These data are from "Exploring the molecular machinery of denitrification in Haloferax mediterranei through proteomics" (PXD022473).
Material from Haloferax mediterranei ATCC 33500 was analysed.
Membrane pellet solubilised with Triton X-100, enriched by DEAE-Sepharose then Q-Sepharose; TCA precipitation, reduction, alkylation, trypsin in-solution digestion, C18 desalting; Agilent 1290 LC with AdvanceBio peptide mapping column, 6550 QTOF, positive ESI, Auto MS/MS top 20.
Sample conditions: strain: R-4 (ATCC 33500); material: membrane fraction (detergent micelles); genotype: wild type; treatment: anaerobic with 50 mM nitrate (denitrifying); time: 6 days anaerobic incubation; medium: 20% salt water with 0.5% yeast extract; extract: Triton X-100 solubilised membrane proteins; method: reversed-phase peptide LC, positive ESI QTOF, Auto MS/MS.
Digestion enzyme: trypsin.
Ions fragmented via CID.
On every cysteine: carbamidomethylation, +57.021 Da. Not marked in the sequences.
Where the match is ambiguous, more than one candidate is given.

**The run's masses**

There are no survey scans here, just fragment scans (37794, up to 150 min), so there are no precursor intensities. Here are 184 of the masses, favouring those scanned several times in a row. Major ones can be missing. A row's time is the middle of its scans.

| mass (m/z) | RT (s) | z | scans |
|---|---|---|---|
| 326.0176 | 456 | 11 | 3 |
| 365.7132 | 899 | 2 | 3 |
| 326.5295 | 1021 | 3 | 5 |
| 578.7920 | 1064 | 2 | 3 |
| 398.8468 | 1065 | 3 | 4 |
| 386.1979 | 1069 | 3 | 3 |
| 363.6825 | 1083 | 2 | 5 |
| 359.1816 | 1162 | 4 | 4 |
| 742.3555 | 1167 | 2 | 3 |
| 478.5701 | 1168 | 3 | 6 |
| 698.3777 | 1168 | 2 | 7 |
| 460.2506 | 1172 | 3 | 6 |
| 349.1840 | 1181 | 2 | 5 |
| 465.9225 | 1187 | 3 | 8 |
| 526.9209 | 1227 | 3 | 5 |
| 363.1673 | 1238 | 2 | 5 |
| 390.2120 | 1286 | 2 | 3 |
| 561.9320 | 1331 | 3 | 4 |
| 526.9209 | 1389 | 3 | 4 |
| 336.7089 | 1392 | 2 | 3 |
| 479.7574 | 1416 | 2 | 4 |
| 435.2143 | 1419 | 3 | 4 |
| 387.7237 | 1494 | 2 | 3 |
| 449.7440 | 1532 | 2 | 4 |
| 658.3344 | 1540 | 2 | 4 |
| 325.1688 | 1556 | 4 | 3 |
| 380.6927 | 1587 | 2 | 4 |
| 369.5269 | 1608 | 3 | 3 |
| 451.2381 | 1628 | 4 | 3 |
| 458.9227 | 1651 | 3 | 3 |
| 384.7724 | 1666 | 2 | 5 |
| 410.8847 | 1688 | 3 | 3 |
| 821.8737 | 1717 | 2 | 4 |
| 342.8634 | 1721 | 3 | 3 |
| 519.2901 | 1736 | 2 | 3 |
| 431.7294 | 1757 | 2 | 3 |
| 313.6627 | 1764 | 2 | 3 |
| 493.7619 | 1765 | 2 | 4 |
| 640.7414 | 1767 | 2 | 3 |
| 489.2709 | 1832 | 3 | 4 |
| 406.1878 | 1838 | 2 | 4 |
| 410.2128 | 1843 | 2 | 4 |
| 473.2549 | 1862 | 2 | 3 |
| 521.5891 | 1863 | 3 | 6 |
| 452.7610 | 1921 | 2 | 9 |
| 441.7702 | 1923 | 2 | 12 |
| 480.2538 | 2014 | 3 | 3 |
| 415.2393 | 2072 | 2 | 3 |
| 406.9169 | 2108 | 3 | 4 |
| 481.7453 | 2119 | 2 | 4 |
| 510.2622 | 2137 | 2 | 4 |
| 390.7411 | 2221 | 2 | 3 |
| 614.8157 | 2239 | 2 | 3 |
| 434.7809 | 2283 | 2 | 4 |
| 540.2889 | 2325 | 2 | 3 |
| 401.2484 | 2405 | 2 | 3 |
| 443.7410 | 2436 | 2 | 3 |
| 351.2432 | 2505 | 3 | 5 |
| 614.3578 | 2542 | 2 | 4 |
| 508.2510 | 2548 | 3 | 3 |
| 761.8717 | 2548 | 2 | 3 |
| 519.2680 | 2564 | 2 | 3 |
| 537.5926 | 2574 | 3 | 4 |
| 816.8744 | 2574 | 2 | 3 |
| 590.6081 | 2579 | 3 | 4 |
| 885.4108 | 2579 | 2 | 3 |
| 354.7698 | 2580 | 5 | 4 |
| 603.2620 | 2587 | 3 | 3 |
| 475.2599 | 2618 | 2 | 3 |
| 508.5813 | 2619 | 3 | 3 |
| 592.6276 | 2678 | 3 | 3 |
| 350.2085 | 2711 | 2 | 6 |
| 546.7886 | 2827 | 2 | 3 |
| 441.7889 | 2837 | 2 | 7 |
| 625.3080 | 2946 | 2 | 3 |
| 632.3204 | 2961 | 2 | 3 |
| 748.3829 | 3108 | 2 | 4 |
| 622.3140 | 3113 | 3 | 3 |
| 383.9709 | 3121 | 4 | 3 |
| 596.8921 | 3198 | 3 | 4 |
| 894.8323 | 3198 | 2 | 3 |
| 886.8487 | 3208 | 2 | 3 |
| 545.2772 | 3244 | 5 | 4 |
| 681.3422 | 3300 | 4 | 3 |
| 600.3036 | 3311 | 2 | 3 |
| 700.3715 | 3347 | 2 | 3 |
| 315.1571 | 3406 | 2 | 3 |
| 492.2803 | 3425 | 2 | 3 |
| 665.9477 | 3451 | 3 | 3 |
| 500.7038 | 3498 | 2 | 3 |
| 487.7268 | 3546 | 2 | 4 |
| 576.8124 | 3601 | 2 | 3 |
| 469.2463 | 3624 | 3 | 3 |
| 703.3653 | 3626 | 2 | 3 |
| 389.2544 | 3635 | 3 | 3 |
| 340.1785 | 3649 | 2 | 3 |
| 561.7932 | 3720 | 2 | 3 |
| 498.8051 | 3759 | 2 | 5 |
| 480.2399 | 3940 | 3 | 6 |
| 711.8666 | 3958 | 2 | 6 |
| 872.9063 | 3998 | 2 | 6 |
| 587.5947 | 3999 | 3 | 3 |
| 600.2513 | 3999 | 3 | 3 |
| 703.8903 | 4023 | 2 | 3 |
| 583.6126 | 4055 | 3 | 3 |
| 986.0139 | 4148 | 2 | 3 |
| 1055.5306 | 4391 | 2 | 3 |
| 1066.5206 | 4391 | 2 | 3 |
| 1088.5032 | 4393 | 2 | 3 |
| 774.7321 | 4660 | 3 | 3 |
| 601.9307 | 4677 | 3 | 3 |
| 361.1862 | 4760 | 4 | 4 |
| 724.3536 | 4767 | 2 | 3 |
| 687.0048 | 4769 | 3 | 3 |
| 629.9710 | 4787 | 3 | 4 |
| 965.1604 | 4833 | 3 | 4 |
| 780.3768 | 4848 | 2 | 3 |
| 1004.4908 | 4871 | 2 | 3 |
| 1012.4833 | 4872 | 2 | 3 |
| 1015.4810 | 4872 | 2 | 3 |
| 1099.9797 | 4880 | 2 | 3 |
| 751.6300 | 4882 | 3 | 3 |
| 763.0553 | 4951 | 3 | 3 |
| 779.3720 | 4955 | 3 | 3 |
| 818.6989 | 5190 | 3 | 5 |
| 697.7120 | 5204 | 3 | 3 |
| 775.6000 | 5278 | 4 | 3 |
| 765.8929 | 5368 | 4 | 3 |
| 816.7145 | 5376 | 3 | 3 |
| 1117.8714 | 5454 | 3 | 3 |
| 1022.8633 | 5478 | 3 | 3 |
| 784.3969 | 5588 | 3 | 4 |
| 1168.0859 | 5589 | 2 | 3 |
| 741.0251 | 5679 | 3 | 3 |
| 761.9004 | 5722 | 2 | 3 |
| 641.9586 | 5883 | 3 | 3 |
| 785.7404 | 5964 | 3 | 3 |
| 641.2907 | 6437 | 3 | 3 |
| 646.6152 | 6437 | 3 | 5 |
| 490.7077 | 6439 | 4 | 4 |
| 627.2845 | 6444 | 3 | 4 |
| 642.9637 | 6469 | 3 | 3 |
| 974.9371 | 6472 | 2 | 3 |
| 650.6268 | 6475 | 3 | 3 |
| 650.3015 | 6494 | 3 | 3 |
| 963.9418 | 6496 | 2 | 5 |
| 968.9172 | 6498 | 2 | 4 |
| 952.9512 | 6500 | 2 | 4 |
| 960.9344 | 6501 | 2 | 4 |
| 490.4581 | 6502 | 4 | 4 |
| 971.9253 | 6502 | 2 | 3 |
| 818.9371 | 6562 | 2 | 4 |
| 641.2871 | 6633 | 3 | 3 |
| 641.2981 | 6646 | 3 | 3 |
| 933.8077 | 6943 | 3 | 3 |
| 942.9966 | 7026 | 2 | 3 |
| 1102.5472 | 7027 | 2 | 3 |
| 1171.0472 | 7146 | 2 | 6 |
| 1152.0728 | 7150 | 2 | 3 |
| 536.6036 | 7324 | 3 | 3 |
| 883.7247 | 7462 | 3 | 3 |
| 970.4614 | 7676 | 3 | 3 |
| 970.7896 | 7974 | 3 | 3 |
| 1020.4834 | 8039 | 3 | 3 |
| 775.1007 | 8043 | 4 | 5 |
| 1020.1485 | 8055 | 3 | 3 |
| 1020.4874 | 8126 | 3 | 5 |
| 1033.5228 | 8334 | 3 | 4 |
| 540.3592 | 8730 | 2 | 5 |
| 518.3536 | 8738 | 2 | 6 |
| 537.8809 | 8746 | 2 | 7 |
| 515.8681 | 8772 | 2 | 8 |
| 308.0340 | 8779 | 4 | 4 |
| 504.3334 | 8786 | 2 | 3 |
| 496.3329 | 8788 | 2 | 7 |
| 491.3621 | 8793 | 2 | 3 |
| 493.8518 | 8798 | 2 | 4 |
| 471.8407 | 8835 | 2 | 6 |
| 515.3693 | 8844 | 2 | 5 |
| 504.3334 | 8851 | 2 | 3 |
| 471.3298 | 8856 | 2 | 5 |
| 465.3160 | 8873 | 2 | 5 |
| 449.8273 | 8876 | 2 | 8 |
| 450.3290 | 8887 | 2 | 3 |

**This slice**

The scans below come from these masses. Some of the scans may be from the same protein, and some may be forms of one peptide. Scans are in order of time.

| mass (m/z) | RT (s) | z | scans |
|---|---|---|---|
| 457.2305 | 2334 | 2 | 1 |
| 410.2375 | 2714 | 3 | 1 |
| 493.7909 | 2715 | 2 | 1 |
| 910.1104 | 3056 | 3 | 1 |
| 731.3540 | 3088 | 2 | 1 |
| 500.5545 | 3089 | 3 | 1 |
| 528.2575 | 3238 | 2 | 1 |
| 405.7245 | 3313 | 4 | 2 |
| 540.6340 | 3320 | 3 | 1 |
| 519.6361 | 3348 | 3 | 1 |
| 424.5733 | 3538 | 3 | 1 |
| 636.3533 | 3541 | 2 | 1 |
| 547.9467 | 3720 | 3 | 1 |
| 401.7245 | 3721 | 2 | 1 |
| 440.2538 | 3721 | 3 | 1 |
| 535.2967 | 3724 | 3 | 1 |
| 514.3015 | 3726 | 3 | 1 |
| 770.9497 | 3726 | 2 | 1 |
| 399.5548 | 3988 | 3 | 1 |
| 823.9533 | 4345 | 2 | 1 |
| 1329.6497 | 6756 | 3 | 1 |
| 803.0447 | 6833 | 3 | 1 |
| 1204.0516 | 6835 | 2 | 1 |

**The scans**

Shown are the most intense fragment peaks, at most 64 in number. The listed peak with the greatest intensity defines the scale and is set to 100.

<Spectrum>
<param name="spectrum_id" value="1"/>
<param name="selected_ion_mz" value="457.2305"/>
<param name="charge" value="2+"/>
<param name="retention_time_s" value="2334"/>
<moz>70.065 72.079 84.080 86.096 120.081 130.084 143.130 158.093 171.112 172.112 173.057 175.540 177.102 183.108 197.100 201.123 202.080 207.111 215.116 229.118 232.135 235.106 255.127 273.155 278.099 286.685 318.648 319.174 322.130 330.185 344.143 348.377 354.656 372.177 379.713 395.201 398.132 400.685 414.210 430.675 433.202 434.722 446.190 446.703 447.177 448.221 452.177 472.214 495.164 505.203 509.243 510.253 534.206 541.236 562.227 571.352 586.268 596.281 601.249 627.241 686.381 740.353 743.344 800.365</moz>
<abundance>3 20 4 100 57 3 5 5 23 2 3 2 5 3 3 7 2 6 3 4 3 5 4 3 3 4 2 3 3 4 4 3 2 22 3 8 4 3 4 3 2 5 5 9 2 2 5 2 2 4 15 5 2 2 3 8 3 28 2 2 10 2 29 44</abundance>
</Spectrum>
Top hit: LGFSNYGR
Conf.: secure, 99%
Ions assigned: {"y(3)": 395.201, "y(4)": 509.243, "y(4)++": 255.127, "y(5)": 596.281, "y(6)": 743.344, "y(6)++": 372.177, "y(7)": 800.365, "y(7)++": 400.685, "b(2)": 171.112, "y(1)-NH3": 158.093, "y(2)-NH3": 215.116, "p-H2O++": 448.221, "SN internal": 202.080, "FS-CO internal": 207.111, "FS internal": 235.106, "imm(L/I)": 86.096, "imm(F)": 120.081}

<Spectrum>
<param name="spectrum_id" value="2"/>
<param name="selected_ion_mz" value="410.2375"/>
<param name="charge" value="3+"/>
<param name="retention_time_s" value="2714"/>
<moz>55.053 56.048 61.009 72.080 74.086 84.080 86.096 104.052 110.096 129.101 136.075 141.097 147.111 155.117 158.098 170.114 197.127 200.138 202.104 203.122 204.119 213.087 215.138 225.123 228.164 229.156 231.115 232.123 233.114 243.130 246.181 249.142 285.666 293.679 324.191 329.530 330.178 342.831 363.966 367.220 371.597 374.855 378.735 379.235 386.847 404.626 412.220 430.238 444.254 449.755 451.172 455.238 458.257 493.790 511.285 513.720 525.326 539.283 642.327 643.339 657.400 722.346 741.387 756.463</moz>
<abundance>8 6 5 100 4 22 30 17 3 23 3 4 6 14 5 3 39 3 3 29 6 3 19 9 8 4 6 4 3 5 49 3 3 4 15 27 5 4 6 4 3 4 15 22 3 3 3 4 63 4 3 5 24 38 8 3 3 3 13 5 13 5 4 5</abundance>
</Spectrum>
Top hit: ELVMVAKPDVK
Conf.: secure, 99%
Ions assigned: {"y(1)": 147.111, "y(2)": 246.181, "y(4)": 458.257, "y(5)++": 293.679, "y(6)": 657.400, "y(7)": 756.463, "y(7)++": 378.735, "y(8)++": 444.254, "y(9)++": 493.790, "y(9)+++": 329.530, "y(10)+++": 367.220, "b(2)": 243.130, "b(6)": 643.339, "y(1)-H2O": 129.101, "y(2)-NH3": 229.156, "b(2)-H2O": 225.123, "b(3)-H2O": 324.191, "b(4)-H2O": 455.238, "a(2)": 215.138, "AK internal": 200.138, "VM-CO internal": 203.122, "PD internal": 213.087, "VM internal": 231.115, "AKPD internal": 412.220, "imm(V)": 72.080, "imm(K-NH3)": 84.080, "imm(L/I)": 86.096, "imm(M)": 104.052}

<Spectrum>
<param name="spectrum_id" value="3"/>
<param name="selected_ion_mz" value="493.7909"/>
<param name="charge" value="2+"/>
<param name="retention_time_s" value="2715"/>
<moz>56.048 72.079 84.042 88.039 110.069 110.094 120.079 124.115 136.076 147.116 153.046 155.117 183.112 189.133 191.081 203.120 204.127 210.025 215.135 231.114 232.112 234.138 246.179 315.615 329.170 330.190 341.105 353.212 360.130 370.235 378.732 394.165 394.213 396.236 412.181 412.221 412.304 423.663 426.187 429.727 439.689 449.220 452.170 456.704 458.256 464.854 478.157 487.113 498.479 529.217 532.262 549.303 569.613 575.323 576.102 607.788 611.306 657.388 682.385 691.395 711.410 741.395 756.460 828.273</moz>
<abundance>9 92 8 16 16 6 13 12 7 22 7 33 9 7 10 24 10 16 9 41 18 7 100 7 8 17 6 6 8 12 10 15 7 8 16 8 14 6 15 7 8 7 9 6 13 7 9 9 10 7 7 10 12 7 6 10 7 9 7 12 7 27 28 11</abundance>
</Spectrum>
Against scan 2, this peptide measures about 242.12 Da lighter. The peaks in common include that scan's y(1), y(2), y(4), y(6), y(7) and y(7)++.
Top hit: VMVAKPDVK
Conf.: probable, 90%
Ions assigned: {"y(1)": 147.116, "y(2)": 246.179, "y(4)": 458.256, "y(6)": 657.388, "y(7)": 756.460, "y(7)++": 378.732, "b(2)": 231.114, "b(3)": 330.190, "b(7)": 741.395, "b(8)-NH3++": 412.221, "a(2)": 203.120, "imm(V)": 72.079, "imm(D)": 88.039}

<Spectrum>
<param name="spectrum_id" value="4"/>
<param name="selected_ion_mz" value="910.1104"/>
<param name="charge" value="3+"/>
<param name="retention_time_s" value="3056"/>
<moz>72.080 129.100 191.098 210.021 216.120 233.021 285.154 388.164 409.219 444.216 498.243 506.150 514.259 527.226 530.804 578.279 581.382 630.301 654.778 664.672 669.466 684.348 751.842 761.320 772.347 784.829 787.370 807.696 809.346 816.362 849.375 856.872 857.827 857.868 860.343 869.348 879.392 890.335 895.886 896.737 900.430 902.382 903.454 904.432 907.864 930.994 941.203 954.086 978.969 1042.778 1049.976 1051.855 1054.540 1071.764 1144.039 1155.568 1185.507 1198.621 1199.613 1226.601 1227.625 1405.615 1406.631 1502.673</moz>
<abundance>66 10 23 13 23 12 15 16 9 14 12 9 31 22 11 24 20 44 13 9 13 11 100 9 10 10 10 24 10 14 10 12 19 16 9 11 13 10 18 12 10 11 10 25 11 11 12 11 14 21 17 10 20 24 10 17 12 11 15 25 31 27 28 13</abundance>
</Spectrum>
Top hit: GDRDSGAIVVGAGAPPPGTHGNDWGPDR
Conf.: probable, 90%
Ions assigned: {"y(4)": 444.216, "y(5)": 630.301, "y(9)++": 527.226, "y(12)++": 654.778, "y(13)": 1405.615, "y(14)": 1502.673, "y(14)++": 751.842, "y(15)++": 787.370, "y(20)++": 978.969, "b(8)": 772.347, "b(11)++": 514.259, "b(13)": 1155.568, "b(13)++": 578.279, "b(14)": 1226.601, "b(23)++": 1049.976, "p-NH3+++": 904.432, "VGAG internal": 285.154, "imm(V)": 72.080}

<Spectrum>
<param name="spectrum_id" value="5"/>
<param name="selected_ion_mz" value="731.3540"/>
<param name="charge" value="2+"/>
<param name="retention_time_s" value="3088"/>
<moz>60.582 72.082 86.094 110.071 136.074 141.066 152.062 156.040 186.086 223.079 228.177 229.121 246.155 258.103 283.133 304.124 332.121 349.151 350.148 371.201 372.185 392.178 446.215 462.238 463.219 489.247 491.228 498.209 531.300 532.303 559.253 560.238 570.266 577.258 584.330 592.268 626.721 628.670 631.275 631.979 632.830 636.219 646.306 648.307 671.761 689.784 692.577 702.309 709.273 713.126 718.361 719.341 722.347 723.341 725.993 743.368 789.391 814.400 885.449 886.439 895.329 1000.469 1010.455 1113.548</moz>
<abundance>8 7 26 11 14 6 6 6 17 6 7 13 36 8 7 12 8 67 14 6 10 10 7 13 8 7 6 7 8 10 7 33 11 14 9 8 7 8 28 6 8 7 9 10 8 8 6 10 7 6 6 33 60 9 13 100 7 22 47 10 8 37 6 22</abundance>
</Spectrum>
Top hit: QGYLDAAPDGIDAR
Conf.: secure, 99%
Ions assigned: {"y(2)": 246.155, "y(6)": 646.306, "y(7)": 743.368, "y(7)++": 372.185, "y(8)": 814.400, "y(9)": 885.449, "y(10)": 1000.469, "y(11)": 1113.548, "b(2)": 186.086, "b(3)": 349.151, "b(4)": 462.238, "b(5)": 577.258, "b(6)": 648.307, "b(7)": 719.341, "b(3)-NH3": 332.121, "b(5)-H2O": 559.253, "b(5)-NH3": 560.238, "b(6)-NH3": 631.275, "b(7)-NH3": 702.309, "p-H2O++": 722.347, "YLD internal": 392.178, "YLDA internal": 463.219, "imm(L/I)": 86.094, "imm(Y)": 136.074}

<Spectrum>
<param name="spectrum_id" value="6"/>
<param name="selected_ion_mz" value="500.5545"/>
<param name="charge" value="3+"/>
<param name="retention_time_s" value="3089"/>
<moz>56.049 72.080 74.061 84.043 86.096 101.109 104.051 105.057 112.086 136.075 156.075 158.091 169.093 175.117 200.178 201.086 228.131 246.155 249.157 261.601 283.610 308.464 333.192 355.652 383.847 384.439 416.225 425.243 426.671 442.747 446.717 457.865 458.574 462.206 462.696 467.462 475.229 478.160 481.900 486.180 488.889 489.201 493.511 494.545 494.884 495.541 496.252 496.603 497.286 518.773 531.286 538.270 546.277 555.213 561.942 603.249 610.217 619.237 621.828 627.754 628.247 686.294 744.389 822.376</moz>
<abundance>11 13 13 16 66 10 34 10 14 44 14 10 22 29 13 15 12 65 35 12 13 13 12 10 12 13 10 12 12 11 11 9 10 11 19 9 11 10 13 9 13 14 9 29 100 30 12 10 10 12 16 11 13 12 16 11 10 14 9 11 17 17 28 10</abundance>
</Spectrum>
Top hit: no confident match

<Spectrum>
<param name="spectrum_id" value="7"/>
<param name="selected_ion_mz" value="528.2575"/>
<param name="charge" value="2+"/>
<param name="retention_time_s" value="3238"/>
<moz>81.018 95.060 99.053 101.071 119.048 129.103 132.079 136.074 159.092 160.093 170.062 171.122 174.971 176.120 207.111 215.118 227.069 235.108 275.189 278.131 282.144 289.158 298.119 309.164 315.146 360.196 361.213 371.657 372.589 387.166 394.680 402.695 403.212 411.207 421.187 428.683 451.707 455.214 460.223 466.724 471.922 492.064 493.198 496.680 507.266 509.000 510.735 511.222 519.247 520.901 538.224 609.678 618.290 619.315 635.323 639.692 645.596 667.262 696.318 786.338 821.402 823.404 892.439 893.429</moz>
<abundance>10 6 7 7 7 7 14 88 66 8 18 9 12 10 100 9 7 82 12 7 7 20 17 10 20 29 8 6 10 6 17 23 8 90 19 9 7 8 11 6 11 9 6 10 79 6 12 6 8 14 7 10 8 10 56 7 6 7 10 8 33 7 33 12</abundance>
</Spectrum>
Top hit: YAWQFAGGR
Conf.: secure, 99%
Ions assigned: {"y(3)": 289.158, "y(4)": 360.196, "y(5)": 507.266, "y(6)": 635.323, "y(7)": 821.402, "y(7)++": 411.207, "y(8)": 892.439, "b(2)": 235.108, "b(3)": 421.187, "b(5)": 696.318, "y(2)-NH3": 215.118, "y(6)-NH3": 618.290, "y(7)-NH3++": 402.695, "a(2)": 207.111, "p-H2O++": 519.247, "WQ internal": 315.146, "imm(Q)": 101.071, "imm(Y)": 136.074, "imm(W)": 159.092, "imm(W) isotope": 160.093}

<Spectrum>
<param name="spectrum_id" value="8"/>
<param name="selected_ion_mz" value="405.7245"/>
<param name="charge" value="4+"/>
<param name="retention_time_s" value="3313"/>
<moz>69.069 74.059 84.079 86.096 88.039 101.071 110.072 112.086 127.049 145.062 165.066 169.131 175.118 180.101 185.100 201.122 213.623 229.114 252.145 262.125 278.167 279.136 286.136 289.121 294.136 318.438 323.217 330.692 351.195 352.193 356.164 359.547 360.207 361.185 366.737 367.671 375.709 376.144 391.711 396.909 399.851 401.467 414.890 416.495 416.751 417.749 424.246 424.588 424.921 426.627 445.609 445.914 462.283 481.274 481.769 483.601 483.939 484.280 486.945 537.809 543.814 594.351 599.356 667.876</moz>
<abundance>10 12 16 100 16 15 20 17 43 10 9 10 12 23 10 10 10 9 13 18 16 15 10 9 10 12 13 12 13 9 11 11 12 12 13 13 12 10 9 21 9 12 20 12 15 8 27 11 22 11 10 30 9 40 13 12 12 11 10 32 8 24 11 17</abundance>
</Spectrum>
Top hit: GDIM(ox)LLEIHRPGPR
Conf.: secure, 99%
Ions assigned: {"y(1)": 175.118, "y(4)++": 213.623, "y(6)++": 360.207, "y(7)++": 416.751, "y(7)+++": 278.167, "y(8)++": 481.274, "y(9)++": 537.809, "y(10)++": 594.351, "y(11)++": 667.876, "b(3)": 286.136, "a(2)": 145.062, "p-NH3++++": 401.467, "imm(L/I)": 86.096, "imm(D)": 88.039, "imm(H)": 110.072, "imm(R-NH3)": 112.086}

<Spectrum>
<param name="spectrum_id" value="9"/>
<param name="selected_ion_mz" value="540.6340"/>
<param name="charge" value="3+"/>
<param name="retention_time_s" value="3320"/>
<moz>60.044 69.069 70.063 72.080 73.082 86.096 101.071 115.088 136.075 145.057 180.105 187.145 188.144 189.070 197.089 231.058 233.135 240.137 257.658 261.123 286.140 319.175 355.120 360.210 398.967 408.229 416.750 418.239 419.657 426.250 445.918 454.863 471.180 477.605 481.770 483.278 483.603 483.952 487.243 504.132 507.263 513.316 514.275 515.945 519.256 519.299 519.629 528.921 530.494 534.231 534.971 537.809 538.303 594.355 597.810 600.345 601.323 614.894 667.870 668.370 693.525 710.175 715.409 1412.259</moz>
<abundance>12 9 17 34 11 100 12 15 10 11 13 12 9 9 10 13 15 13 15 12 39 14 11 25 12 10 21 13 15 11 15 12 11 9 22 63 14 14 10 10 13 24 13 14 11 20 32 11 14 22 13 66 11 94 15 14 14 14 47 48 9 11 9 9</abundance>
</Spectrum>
The same neutral mass as scan 8, at another charge and at about the same time. Recurring here: that scan's b(3), y(6)++, y(7)++, y(9)++, y(10)++ and y(11)++.
Top hit: GDIM(ox)LLEIHRPGPR
Conf.: probable, 90%
Ions assigned: {"y(4)": 426.250, "y(6)++": 360.210, "y(7)++": 416.750, "y(9)++": 537.809, "y(10)++": 594.355, "y(11)++": 667.870, "y(12)+++": 483.278, "b(3)": 286.140, "b(10)++": 597.810, "y(7)-NH3++": 408.229, "y(12)-H2O++": 715.409, "p-CH4SO+++": 519.299, "imm(P)": 70.063, "imm(L/I)": 86.096, "p-CH4SO+++ isotope": 519.629, "y(11)++ isotope": 668.370}

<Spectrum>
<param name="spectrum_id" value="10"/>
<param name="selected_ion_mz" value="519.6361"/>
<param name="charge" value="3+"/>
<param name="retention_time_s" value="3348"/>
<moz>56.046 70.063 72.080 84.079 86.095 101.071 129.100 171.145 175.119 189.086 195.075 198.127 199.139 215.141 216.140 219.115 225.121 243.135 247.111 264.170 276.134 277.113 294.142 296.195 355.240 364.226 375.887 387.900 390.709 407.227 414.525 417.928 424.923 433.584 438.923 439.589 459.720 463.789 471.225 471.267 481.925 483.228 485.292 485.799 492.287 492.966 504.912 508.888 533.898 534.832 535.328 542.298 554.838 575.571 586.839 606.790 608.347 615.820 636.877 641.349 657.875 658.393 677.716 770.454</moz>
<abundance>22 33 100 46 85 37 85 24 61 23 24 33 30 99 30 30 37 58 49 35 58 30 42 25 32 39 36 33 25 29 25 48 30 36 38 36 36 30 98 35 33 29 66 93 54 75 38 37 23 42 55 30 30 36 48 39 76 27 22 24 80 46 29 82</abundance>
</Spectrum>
Top hit: ELVM(ox)VAKPDVK(carb)LR
Conf.: uncertain, 50%
Other contenders: ELVM(ox)VAK(carb)PDVKLR [outside chance, 15%]
Ions assigned (first sequence): {"y(1)": 175.119, "y(6)": 770.454, "y(8)++": 485.292, "y(9)++": 534.832, "y(10)++": 608.347, "y(11)++": 657.875, "y(11)+++": 438.923, "b(2)": 243.135, "b(2)-H2O": 225.121, "b(4)-H2O": 471.225, "a(2)": 215.141, "imm(P)": 70.063, "imm(V)": 72.080, "imm(L/I)": 86.095}

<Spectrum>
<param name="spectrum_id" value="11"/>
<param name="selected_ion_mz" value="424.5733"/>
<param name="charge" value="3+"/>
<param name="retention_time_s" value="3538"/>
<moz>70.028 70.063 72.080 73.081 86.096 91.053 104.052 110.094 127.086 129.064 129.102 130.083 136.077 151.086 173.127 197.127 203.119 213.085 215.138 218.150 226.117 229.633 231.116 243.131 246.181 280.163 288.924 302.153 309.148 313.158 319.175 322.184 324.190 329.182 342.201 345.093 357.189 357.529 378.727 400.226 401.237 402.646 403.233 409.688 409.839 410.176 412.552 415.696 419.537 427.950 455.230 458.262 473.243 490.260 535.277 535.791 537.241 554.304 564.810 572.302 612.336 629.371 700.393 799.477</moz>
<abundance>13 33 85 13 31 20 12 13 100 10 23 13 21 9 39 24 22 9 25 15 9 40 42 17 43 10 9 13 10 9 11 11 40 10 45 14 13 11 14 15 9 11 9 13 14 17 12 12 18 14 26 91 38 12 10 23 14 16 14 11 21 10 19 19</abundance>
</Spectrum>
Against scan 2, the neutral mass is about 43.01 Da heavier. The peaks in common include scan 2's b(2), y(2) and y(4). Shifted by that mass: that scan's y(6) to 700.393, y(7) to 799.477.
Top hit: ELVMVAK(carb)PDVK
Conf.: probable, 90%
Ions assigned: {"y(2)": 246.181, "y(4)": 458.262, "y(4)++": 229.633, "y(5)": 629.371, "y(6)": 700.393, "y(7)": 799.477, "b(2)": 243.131, "b(3)": 342.201, "b(4)": 473.243, "b(5)": 572.302, "y(1)-H2O": 129.102, "y(5)-NH3": 612.336, "b(3)-H2O": 324.190, "b(4)-H2O": 455.230, "b(5)-H2O": 554.304, "a(2)": 215.138, "VM-CO internal": 203.119, "PD internal": 213.085, "VM internal": 231.116, "MVA internal": 302.153, "imm(P)": 70.063, "imm(V)": 72.080, "imm(L/I)": 86.096, "imm(M)": 104.052}

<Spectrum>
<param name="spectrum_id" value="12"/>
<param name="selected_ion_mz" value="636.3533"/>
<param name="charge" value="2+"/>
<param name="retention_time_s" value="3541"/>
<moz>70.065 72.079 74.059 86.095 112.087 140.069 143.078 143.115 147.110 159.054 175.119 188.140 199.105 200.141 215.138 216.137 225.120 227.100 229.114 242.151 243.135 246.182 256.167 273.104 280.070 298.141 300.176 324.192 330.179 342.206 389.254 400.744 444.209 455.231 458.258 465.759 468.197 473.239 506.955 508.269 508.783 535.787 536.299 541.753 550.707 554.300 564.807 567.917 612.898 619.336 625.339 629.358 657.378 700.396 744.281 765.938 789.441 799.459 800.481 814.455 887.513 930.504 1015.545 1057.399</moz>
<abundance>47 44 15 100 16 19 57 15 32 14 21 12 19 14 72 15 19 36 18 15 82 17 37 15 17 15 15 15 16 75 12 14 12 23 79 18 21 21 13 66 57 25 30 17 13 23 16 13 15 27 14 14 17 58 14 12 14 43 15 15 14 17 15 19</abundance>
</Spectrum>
Same neutral mass as scan 11, at another charge and at about the same time. Recurring here: scan 11's b(2), b(3), b(4), y(2), y(4), y(5), y(6) and y(7).
Top hit: ELVMVAK(carb)PDVK
Conf.: probable, 90%
Ions assigned: {"y(1)": 147.110, "y(2)": 246.182, "y(4)": 458.258, "y(5)": 629.358, "y(6)": 700.396, "y(7)": 799.459, "y(8)": 930.504, "y(8)++": 465.759, "b(2)": 243.135, "b(3)": 342.206, "b(4)": 473.239, "b(7)": 814.455, "b(2)-H2O": 225.120, "b(3)-H2O": 324.192, "b(4)-H2O": 455.231, "b(5)-H2O": 554.300, "b(6)-H2O": 625.339, "a(2)": 215.138, "imm(P)": 70.065, "imm(V)": 72.079, "imm(L/I)": 86.095}

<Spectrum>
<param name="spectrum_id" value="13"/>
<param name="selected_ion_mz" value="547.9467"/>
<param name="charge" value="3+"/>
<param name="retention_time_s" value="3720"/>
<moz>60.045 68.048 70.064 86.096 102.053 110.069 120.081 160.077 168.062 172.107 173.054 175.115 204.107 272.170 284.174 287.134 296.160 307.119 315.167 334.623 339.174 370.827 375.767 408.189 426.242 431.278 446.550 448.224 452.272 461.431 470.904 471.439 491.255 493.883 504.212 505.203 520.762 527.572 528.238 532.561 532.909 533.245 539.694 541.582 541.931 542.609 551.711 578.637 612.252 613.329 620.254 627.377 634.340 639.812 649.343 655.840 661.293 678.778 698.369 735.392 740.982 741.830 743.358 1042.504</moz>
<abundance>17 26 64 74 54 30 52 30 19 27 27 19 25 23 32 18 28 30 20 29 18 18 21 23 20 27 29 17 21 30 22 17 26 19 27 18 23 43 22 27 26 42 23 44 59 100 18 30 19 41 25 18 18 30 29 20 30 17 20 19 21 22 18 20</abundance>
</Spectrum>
Top hit: none found

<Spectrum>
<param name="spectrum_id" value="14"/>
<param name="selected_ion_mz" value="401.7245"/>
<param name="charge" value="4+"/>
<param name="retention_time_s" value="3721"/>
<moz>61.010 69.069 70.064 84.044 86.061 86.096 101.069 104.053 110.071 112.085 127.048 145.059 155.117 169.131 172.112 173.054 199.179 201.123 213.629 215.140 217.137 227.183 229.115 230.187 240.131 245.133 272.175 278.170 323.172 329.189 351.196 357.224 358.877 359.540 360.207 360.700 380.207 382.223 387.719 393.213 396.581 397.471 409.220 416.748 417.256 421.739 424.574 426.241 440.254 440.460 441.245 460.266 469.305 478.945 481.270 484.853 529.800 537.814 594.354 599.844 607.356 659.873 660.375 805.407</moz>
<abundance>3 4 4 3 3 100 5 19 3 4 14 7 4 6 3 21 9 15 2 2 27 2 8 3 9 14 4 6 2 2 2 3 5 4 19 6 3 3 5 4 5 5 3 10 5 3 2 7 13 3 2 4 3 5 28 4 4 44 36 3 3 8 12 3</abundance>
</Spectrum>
Against scan 8, the neutral mass is about 16.00 Da lighter. Shared peaks include that scan's y(4)++, y(6)++, y(7)++, y(7)+++, y(8)++, y(9)++ and y(10)++. Shifted by that mass, divided by the ion's charge: scan 8's y(11)++ to 659.873.
Top hit: GDIMLLEIHRPGPR
Conf.: secure, 99%
Ions assigned: {"y(2)": 272.175, "y(3)": 329.189, "y(4)": 426.241, "y(4)++": 213.629, "y(6)++": 360.207, "y(7)++": 416.748, "y(7)+++": 278.170, "y(8)++": 481.270, "y(9)++": 537.814, "y(9)+++": 358.877, "y(10)++": 594.354, "y(11)++": 659.873, "y(11)+++": 440.254, "b(2)": 173.054, "y(4)-NH3": 409.220, "a(2)": 145.059, "p-NH3++++": 397.471, "IM-CO internal": 217.137, "IM internal": 245.133, "LLEI internal": 469.305, "imm(P)": 70.064, "imm(E-H2O)": 84.044, "imm(L/I)": 86.096, "imm(M)": 104.053, "imm(H)": 110.071, "imm(R-NH3)": 112.085, "y(11)++ isotope": 660.375}

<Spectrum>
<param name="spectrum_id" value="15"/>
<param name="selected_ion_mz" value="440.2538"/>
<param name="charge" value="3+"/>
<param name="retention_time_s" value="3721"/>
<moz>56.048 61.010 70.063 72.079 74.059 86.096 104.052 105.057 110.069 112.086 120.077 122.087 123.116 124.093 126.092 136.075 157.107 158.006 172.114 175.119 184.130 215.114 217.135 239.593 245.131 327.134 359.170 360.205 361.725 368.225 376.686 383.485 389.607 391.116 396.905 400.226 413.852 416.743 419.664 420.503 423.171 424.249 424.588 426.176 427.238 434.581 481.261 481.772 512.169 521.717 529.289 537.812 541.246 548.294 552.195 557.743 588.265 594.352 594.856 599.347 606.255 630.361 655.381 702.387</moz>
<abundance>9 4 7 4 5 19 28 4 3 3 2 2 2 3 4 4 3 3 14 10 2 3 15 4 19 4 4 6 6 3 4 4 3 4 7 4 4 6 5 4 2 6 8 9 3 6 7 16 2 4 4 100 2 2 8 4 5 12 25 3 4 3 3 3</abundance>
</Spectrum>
Against scan 14, this peptide measures about 285.13 Da lighter. The peaks in common include scan 14's y(6)++, y(7)++, y(8)++, y(9)++ and y(10)++.
Top hit: MLLEIHRPGPR
Conf.: secure, 99%
Ions assigned: {"y(1)": 175.119, "y(6)++": 360.205, "y(7)++": 416.743, "y(8)++": 481.261, "y(9)++": 537.812, "y(10)++": 594.352, "b(2)": 245.131, "y(1)-H2O": 157.107, "y(6)-NH3": 702.387, "y(9)-NH3++": 529.289, "a(2)": 217.135, "p-NH3+++": 434.581, "imm(P)": 70.063, "imm(L/I)": 86.096, "imm(M)": 104.052, "imm(H)": 110.069, "imm(R-NH3)": 112.086}

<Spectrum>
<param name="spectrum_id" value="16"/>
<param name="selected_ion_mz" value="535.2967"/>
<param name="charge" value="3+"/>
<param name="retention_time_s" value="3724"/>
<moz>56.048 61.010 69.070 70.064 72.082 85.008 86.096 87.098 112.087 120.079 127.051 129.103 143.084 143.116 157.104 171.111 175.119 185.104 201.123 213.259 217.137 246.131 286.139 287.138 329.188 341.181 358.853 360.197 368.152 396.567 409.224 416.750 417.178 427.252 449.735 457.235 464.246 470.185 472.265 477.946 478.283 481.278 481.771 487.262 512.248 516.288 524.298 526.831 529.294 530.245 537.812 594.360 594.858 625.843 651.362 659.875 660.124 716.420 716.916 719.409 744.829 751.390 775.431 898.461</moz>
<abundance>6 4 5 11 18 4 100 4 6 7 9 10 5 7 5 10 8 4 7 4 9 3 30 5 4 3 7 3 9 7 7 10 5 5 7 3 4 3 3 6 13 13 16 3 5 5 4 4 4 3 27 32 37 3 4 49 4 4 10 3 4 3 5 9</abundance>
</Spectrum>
The same neutral mass as scan 14, in a different charge state and at about the same time. Shared peaks include that scan's y(3), y(7)++, y(8)++, y(9)++, y(10)++ and y(11)++.
Top hit: GDIMLLEIHRPGPR
Conf.: secure, 99%
Ions assigned: {"y(1)": 175.119, "y(3)": 329.188, "y(6)": 719.409, "y(7)++": 416.750, "y(8)++": 481.278, "y(9)++": 537.812, "y(10)++": 594.360, "y(11)++": 659.875, "y(12)++": 716.420, "y(12)+++": 477.946, "y(13)+++": 516.288, "b(3)": 286.139, "b(4)": 417.178, "y(4)-NH3": 409.224, "y(8)-H2O++": 472.265, "y(11)-NH3++": 651.362, "b(5)-H2O": 512.248, "p-H2O+++": 529.294, "MLLE internal": 487.262, "imm(P)": 70.064, "imm(L/I)": 86.096, "imm(R-NH3)": 112.087, "imm(L/I) isotope": 87.098, "y(10)++ isotope": 594.858}

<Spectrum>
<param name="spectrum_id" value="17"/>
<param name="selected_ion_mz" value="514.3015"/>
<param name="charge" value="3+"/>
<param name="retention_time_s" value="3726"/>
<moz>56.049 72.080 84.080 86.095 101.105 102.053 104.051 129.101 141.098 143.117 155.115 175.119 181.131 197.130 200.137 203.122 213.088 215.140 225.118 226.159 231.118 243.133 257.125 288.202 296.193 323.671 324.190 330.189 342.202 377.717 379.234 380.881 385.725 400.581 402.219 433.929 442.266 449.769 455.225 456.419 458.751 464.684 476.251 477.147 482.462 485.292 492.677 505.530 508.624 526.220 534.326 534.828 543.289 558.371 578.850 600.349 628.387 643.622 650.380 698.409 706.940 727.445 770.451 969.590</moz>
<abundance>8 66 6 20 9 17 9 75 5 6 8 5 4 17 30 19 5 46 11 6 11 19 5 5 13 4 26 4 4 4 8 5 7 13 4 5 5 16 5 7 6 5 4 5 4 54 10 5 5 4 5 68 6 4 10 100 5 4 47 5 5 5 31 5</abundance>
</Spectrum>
Relative to scan 11, this peptide measures about 269.18 Da heavier. Shared peaks include that scan's b(2) and b(3). Moved by the same mass: scan 11's y(6) to 969.590 (y(8) here).
Top hit: ELVMVAKPDVK(carb)LR
Conf.: probable, 85%
Ions assigned: {"y(1)": 175.119, "y(2)": 288.202, "y(4)": 558.371, "y(6)": 770.451, "y(6)++": 385.725, "y(8)": 969.590, "y(8)++": 485.292, "y(9)++": 534.828, "y(10)++": 600.349, "b(2)": 243.133, "b(3)": 342.202, "b(3)-H2O": 324.190, "a(1)": 102.053, "a(2)": 215.140, "p-NH3+++": 508.624, "AK internal": 200.137, "PD internal": 213.088, "imm(V)": 72.080, "imm(K-NH3)": 84.080, "imm(L/I)": 86.095, "imm(M)": 104.051}

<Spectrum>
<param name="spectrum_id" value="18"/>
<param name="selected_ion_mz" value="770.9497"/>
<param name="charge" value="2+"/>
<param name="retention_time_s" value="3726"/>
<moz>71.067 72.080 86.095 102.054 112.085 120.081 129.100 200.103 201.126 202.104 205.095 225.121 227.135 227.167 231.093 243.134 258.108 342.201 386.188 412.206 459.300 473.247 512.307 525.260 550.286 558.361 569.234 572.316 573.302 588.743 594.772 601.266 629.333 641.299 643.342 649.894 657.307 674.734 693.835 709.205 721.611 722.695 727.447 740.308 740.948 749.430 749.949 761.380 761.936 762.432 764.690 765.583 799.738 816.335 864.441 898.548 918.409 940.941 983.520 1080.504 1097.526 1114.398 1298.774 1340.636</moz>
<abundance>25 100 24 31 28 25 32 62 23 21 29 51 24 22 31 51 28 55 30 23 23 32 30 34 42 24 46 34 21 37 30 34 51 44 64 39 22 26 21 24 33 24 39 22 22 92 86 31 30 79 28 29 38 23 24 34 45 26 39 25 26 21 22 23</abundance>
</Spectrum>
Against scan 11, the neutral mass is about 269.19 Da heavier. Shared peaks include scan 11's b(2), b(3) and b(4). Shifted by that mass: that scan's y(4) to 727.447 (y(6) here), y(5) to 898.548 (y(7) here).
Top hit: ELVMVAK(carb)PDVKLR
Conf.: favoured, 70%
Other contenders: ELVMVAKPDVK(carb)LR [outside chance, 15%]
Ions assigned (first sequence): {"y(6)": 727.447, "y(7)": 898.548, "y(11)": 1298.774, "y(11)++": 649.894, "b(2)": 243.134, "b(3)": 342.201, "b(4)": 473.247, "b(5)": 572.316, "b(6)": 643.342, "b(2)-H2O": 225.121, "a(1)": 102.054, "p-H2O++": 761.936, "p-NH3++": 762.432, "imm(V)": 72.080, "imm(L/I)": 86.095}

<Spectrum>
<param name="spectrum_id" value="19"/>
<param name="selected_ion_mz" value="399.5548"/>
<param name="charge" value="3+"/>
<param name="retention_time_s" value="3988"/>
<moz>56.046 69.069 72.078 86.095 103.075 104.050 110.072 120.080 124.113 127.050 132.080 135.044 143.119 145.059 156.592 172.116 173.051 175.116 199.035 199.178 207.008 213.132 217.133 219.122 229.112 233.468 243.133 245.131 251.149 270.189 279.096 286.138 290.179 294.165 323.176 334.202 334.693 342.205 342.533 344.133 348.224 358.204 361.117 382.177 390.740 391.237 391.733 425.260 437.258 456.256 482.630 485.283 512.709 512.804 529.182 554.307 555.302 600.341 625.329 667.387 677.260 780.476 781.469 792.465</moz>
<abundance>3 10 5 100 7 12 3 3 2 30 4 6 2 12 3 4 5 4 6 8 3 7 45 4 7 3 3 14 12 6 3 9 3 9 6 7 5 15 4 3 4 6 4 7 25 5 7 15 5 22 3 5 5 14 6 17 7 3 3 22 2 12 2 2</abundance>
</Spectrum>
Compared with scan 16, this peptide measures about 407.23 Da lighter. Recurring here: that scan's b(3) and y(1). Shifted by that mass, divided by the ion's charge: that scan's y(7)++ to 213.132 (y(3)++ here), y(9)++ to 334.202 (y(5)++ here), y(10)++ to 390.740 (y(6)++ here), y(11)++ to 456.256 (y(7)++ here), y(12)++ to 512.804 (y(8)++ here).
Top hit: GDIMLLEIHR
Conf.: secure, 99%
Ions assigned: {"y(1)": 175.116, "y(2)++": 156.592, "y(3)": 425.260, "y(3)++": 213.132, "y(4)": 554.307, "y(5)": 667.387, "y(5)++": 334.202, "y(6)": 780.476, "y(6)++": 390.740, "y(7)++": 456.256, "y(8)++": 512.804, "y(8)+++": 342.205, "b(3)": 286.138, "y(2)-H2O": 294.165, "b(6)-H2O": 625.329, "a(2)": 145.059, "LE internal": 243.133, "IM internal": 245.131, "IH internal": 251.149, "imm(L/I)": 86.095, "imm(M)": 104.050, "imm(H)": 110.072}

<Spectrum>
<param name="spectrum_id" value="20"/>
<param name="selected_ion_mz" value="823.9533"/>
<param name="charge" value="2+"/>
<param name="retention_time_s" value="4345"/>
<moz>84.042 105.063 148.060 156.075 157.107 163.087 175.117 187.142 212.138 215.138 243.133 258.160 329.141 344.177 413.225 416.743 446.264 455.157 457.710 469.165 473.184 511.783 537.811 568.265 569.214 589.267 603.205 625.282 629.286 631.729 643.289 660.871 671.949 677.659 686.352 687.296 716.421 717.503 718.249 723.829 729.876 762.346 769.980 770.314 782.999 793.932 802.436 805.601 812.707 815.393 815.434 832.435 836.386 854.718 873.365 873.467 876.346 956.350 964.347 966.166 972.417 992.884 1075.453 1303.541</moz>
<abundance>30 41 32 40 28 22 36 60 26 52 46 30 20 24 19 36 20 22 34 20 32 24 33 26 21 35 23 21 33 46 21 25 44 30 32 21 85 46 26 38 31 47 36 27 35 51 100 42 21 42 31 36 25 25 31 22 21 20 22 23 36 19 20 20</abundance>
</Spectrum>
Top hit: (carb)-GDIMLLEIHRPGPR
Conf.: outside chance, 35%
Ions assigned: {"y(1)": 175.117, "y(7)++": 416.743, "y(9)++": 537.811, "y(12)++": 716.421, "b(3)": 329.141, "b(6)": 686.352, "b(7)": 815.393, "y(1)-H2O": 157.107, "p-NH3++": 815.434}

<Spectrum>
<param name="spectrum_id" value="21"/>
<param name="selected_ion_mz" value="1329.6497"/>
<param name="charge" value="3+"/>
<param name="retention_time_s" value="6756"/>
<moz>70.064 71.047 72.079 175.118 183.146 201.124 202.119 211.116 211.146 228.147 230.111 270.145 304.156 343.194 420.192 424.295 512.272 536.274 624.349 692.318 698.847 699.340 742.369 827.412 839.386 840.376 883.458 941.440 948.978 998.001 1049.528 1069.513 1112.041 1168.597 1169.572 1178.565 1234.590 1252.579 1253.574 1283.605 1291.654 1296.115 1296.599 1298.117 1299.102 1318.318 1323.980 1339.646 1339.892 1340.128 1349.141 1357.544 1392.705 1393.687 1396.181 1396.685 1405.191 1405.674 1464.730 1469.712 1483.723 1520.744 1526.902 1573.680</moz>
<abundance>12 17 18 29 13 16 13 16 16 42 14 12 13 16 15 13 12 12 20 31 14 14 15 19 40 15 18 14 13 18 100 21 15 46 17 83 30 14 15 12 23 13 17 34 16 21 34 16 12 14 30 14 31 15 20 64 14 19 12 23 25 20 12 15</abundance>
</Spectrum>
Top hit: ARPEGLTSAADVDISPLSDVLDDEGATIEPLFGTTEER
Conf.: secure, 99%
Ions assigned: {"y(1)": 175.118, "y(2)": 304.156, "y(6)": 692.318, "y(7)": 839.386, "y(7)++": 420.192, "y(9)": 1049.528, "y(10)": 1178.565, "y(11)": 1291.654, "y(12)": 1392.705, "y(14)": 1520.744, "y(24)++": 1296.115, "b(2)": 228.147, "b(6)": 624.349, "b(9)": 883.458, "b(11)": 1069.513, "b(12)": 1168.597, "b(13)": 1283.605, "b(14)": 1396.685, "b(14)++": 698.847, "b(15)": 1483.723, "b(15)++": 742.369, "b(20)++": 998.001, "b(22)++": 1112.041, "b(23)++": 1169.572, "b(26)++": 1298.117, "b(28)++": 1405.191, "b(29)++": 1469.712, "b(2)-NH3": 211.116, "b(27)-H2O++": 1339.646, "b(27)-NH3++": 1340.128, "b(28)-H2O++": 1396.181, "p-NH3+++": 1323.980, "IS internal": 201.124, "SAA internal": 230.111, "GATI internal": 343.194, "PLSDV internal": 512.272, "imm(P)": 70.064, "imm(V)": 72.079}

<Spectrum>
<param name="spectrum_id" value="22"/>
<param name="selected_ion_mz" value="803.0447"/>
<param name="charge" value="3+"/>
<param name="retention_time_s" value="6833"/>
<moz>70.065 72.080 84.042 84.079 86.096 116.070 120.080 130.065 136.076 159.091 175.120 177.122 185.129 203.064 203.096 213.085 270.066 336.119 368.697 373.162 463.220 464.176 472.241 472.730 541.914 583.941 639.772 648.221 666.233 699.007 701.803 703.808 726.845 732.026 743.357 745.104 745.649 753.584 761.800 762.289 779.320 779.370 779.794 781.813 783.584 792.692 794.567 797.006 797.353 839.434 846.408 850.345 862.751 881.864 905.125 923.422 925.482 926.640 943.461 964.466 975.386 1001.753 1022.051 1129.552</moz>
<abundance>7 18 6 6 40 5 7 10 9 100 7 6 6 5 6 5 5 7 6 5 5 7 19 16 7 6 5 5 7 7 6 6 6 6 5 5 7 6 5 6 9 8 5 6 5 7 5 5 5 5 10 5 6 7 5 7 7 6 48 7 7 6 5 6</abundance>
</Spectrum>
Top hit: SDQDGYIAIEWWPDDWAAIR
Conf.: probable, 90%
Ions assigned: {"y(1)": 175.120, "y(7)": 846.408, "y(8)": 943.461, "y(8)++": 472.241, "y(9)": 1129.552, "y(12)++": 779.370, "b(2)": 203.064, "b(6)": 666.233, "b(7)": 779.320, "b(8)": 850.345, "b(6)-H2O": 648.221, "b(7)-NH3": 762.289, "p-NH3+++": 797.353, "IA internal": 185.129, "PD internal": 213.085, "DGY internal": 336.119, "WW internal": 373.162, "QDGY internal": 464.176, "imm(P)": 70.065, "imm(L/I)": 86.096, "imm(Y)": 136.076, "imm(W)": 159.091}

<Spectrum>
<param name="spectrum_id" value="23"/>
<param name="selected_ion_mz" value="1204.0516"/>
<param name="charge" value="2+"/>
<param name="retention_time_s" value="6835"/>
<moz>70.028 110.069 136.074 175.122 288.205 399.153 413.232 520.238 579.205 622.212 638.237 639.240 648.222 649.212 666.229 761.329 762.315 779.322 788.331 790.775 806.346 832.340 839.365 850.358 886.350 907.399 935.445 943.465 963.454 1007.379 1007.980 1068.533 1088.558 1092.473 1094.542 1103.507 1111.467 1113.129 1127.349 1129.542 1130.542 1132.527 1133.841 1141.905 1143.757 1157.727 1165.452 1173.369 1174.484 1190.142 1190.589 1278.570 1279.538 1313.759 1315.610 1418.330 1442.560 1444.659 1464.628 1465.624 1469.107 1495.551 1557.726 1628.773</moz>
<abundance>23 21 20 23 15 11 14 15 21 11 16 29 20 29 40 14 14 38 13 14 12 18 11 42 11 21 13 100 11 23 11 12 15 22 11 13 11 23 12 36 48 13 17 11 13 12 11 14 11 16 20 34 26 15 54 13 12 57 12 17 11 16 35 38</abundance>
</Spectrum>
The same neutral mass as scan 22, in a different charge state and at about the same time. Recurring here: that scan's b(6), b(7), b(8), y(1), y(8) and y(9).
Top hit: SDQDGYIAIEWWPDDWAAIR
Conf.: probable, 90%
Ions assigned: {"y(1)": 175.122, "y(2)": 288.205, "y(8)": 943.465, "y(9)": 1129.542, "y(10)": 1315.610, "y(11)": 1444.659, "y(12)": 1557.726, "y(13)": 1628.773, "b(6)": 666.229, "b(7)": 779.322, "b(8)": 850.358, "b(9)": 963.454, "b(10)": 1092.473, "b(11)": 1278.570, "b(12)": 1464.628, "b(6)-H2O": 648.222, "b(6)-NH3": 649.212, "b(8)-H2O": 832.340, "a(6)": 638.237, "a(9)": 935.445, "imm(Y)": 136.074, "y(9) isotope": 1130.542, "b(12) isotope": 1465.624}

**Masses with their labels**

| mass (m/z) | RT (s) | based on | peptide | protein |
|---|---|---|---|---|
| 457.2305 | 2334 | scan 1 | LGFSNYGR | Serine protease (I3RAE3) |
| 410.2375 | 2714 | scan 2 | ELVMVAKPDVK | Serine protease (I3RAE3) |
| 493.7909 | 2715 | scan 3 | VMVAKPDVK | Serine protease (I3RAE3) |
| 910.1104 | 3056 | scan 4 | GDRDSGAIVVGAGAPPPGTHGNDWGPDR | Serine protease (I3RAE3) |
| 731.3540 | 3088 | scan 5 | QGYLDAAPDGIDAR | Serine protease (I3RAE3) |
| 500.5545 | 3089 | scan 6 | unknown | - |
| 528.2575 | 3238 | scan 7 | YAWQFAGGR | Serine protease (I3RAE3) |
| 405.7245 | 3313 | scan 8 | GDIM(ox)LLEIHRPGPR | Serine protease (I3RAE3) |
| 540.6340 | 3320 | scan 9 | GDIM(ox)LLEIHRPGPR | Serine protease (I3RAE3) |
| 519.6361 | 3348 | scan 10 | ELVM(ox)VAKPDVK(carb)LR (only a guess) | Serine protease (I3RAE3), if the peptide is right |
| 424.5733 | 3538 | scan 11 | ELVMVAK(carb)PDVK | Serine protease (I3RAE3) |
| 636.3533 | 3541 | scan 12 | ELVMVAK(carb)PDVK | Serine protease (I3RAE3) |
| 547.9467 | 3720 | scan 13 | unknown | - |
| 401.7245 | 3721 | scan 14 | GDIMLLEIHRPGPR | Serine protease (I3RAE3) |
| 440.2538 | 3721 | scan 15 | MLLEIHRPGPR | Serine protease (I3RAE3) |
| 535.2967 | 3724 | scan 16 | GDIMLLEIHRPGPR | Serine protease (I3RAE3) |
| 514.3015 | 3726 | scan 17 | ELVMVAKPDVK(carb)LR | Serine protease (I3RAE3) |
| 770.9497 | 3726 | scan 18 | ELVMVAK(carb)PDVKLR (site uncertain) | Serine protease (I3RAE3) |
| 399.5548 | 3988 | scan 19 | GDIMLLEIHR | Serine protease (I3RAE3) |
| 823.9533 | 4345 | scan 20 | (carb)-GDIMLLEIHRPGPR (only a guess) | Serine protease (I3RAE3), if the peptide is right |
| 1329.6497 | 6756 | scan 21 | ARPEGLTSAADVDISPLSDVLDDEGATIEPLFGTTEER | Serine protease (I3RAE3) |
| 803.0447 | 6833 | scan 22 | SDQDGYIAIEWWPDDWAAIR | Serine protease (I3RAE3) |
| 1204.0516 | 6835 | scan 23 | SDQDGYIAIEWWPDDWAAIR | Serine protease (I3RAE3) |

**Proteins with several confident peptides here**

- Scans 1, 2, 3, 4, 5, 7, 8, 9, 11, 12, 14, 15, 16, 17, 18, 19, 21, 22 and 23: 12 peptides of Serine protease (HFX_6076, I3RAE3). These scans cover residues 16-66, 155-177, 264-277, 284-303, 346-373 and 376-383 of its 576 residues. Scans 10 and 20 may belong here too.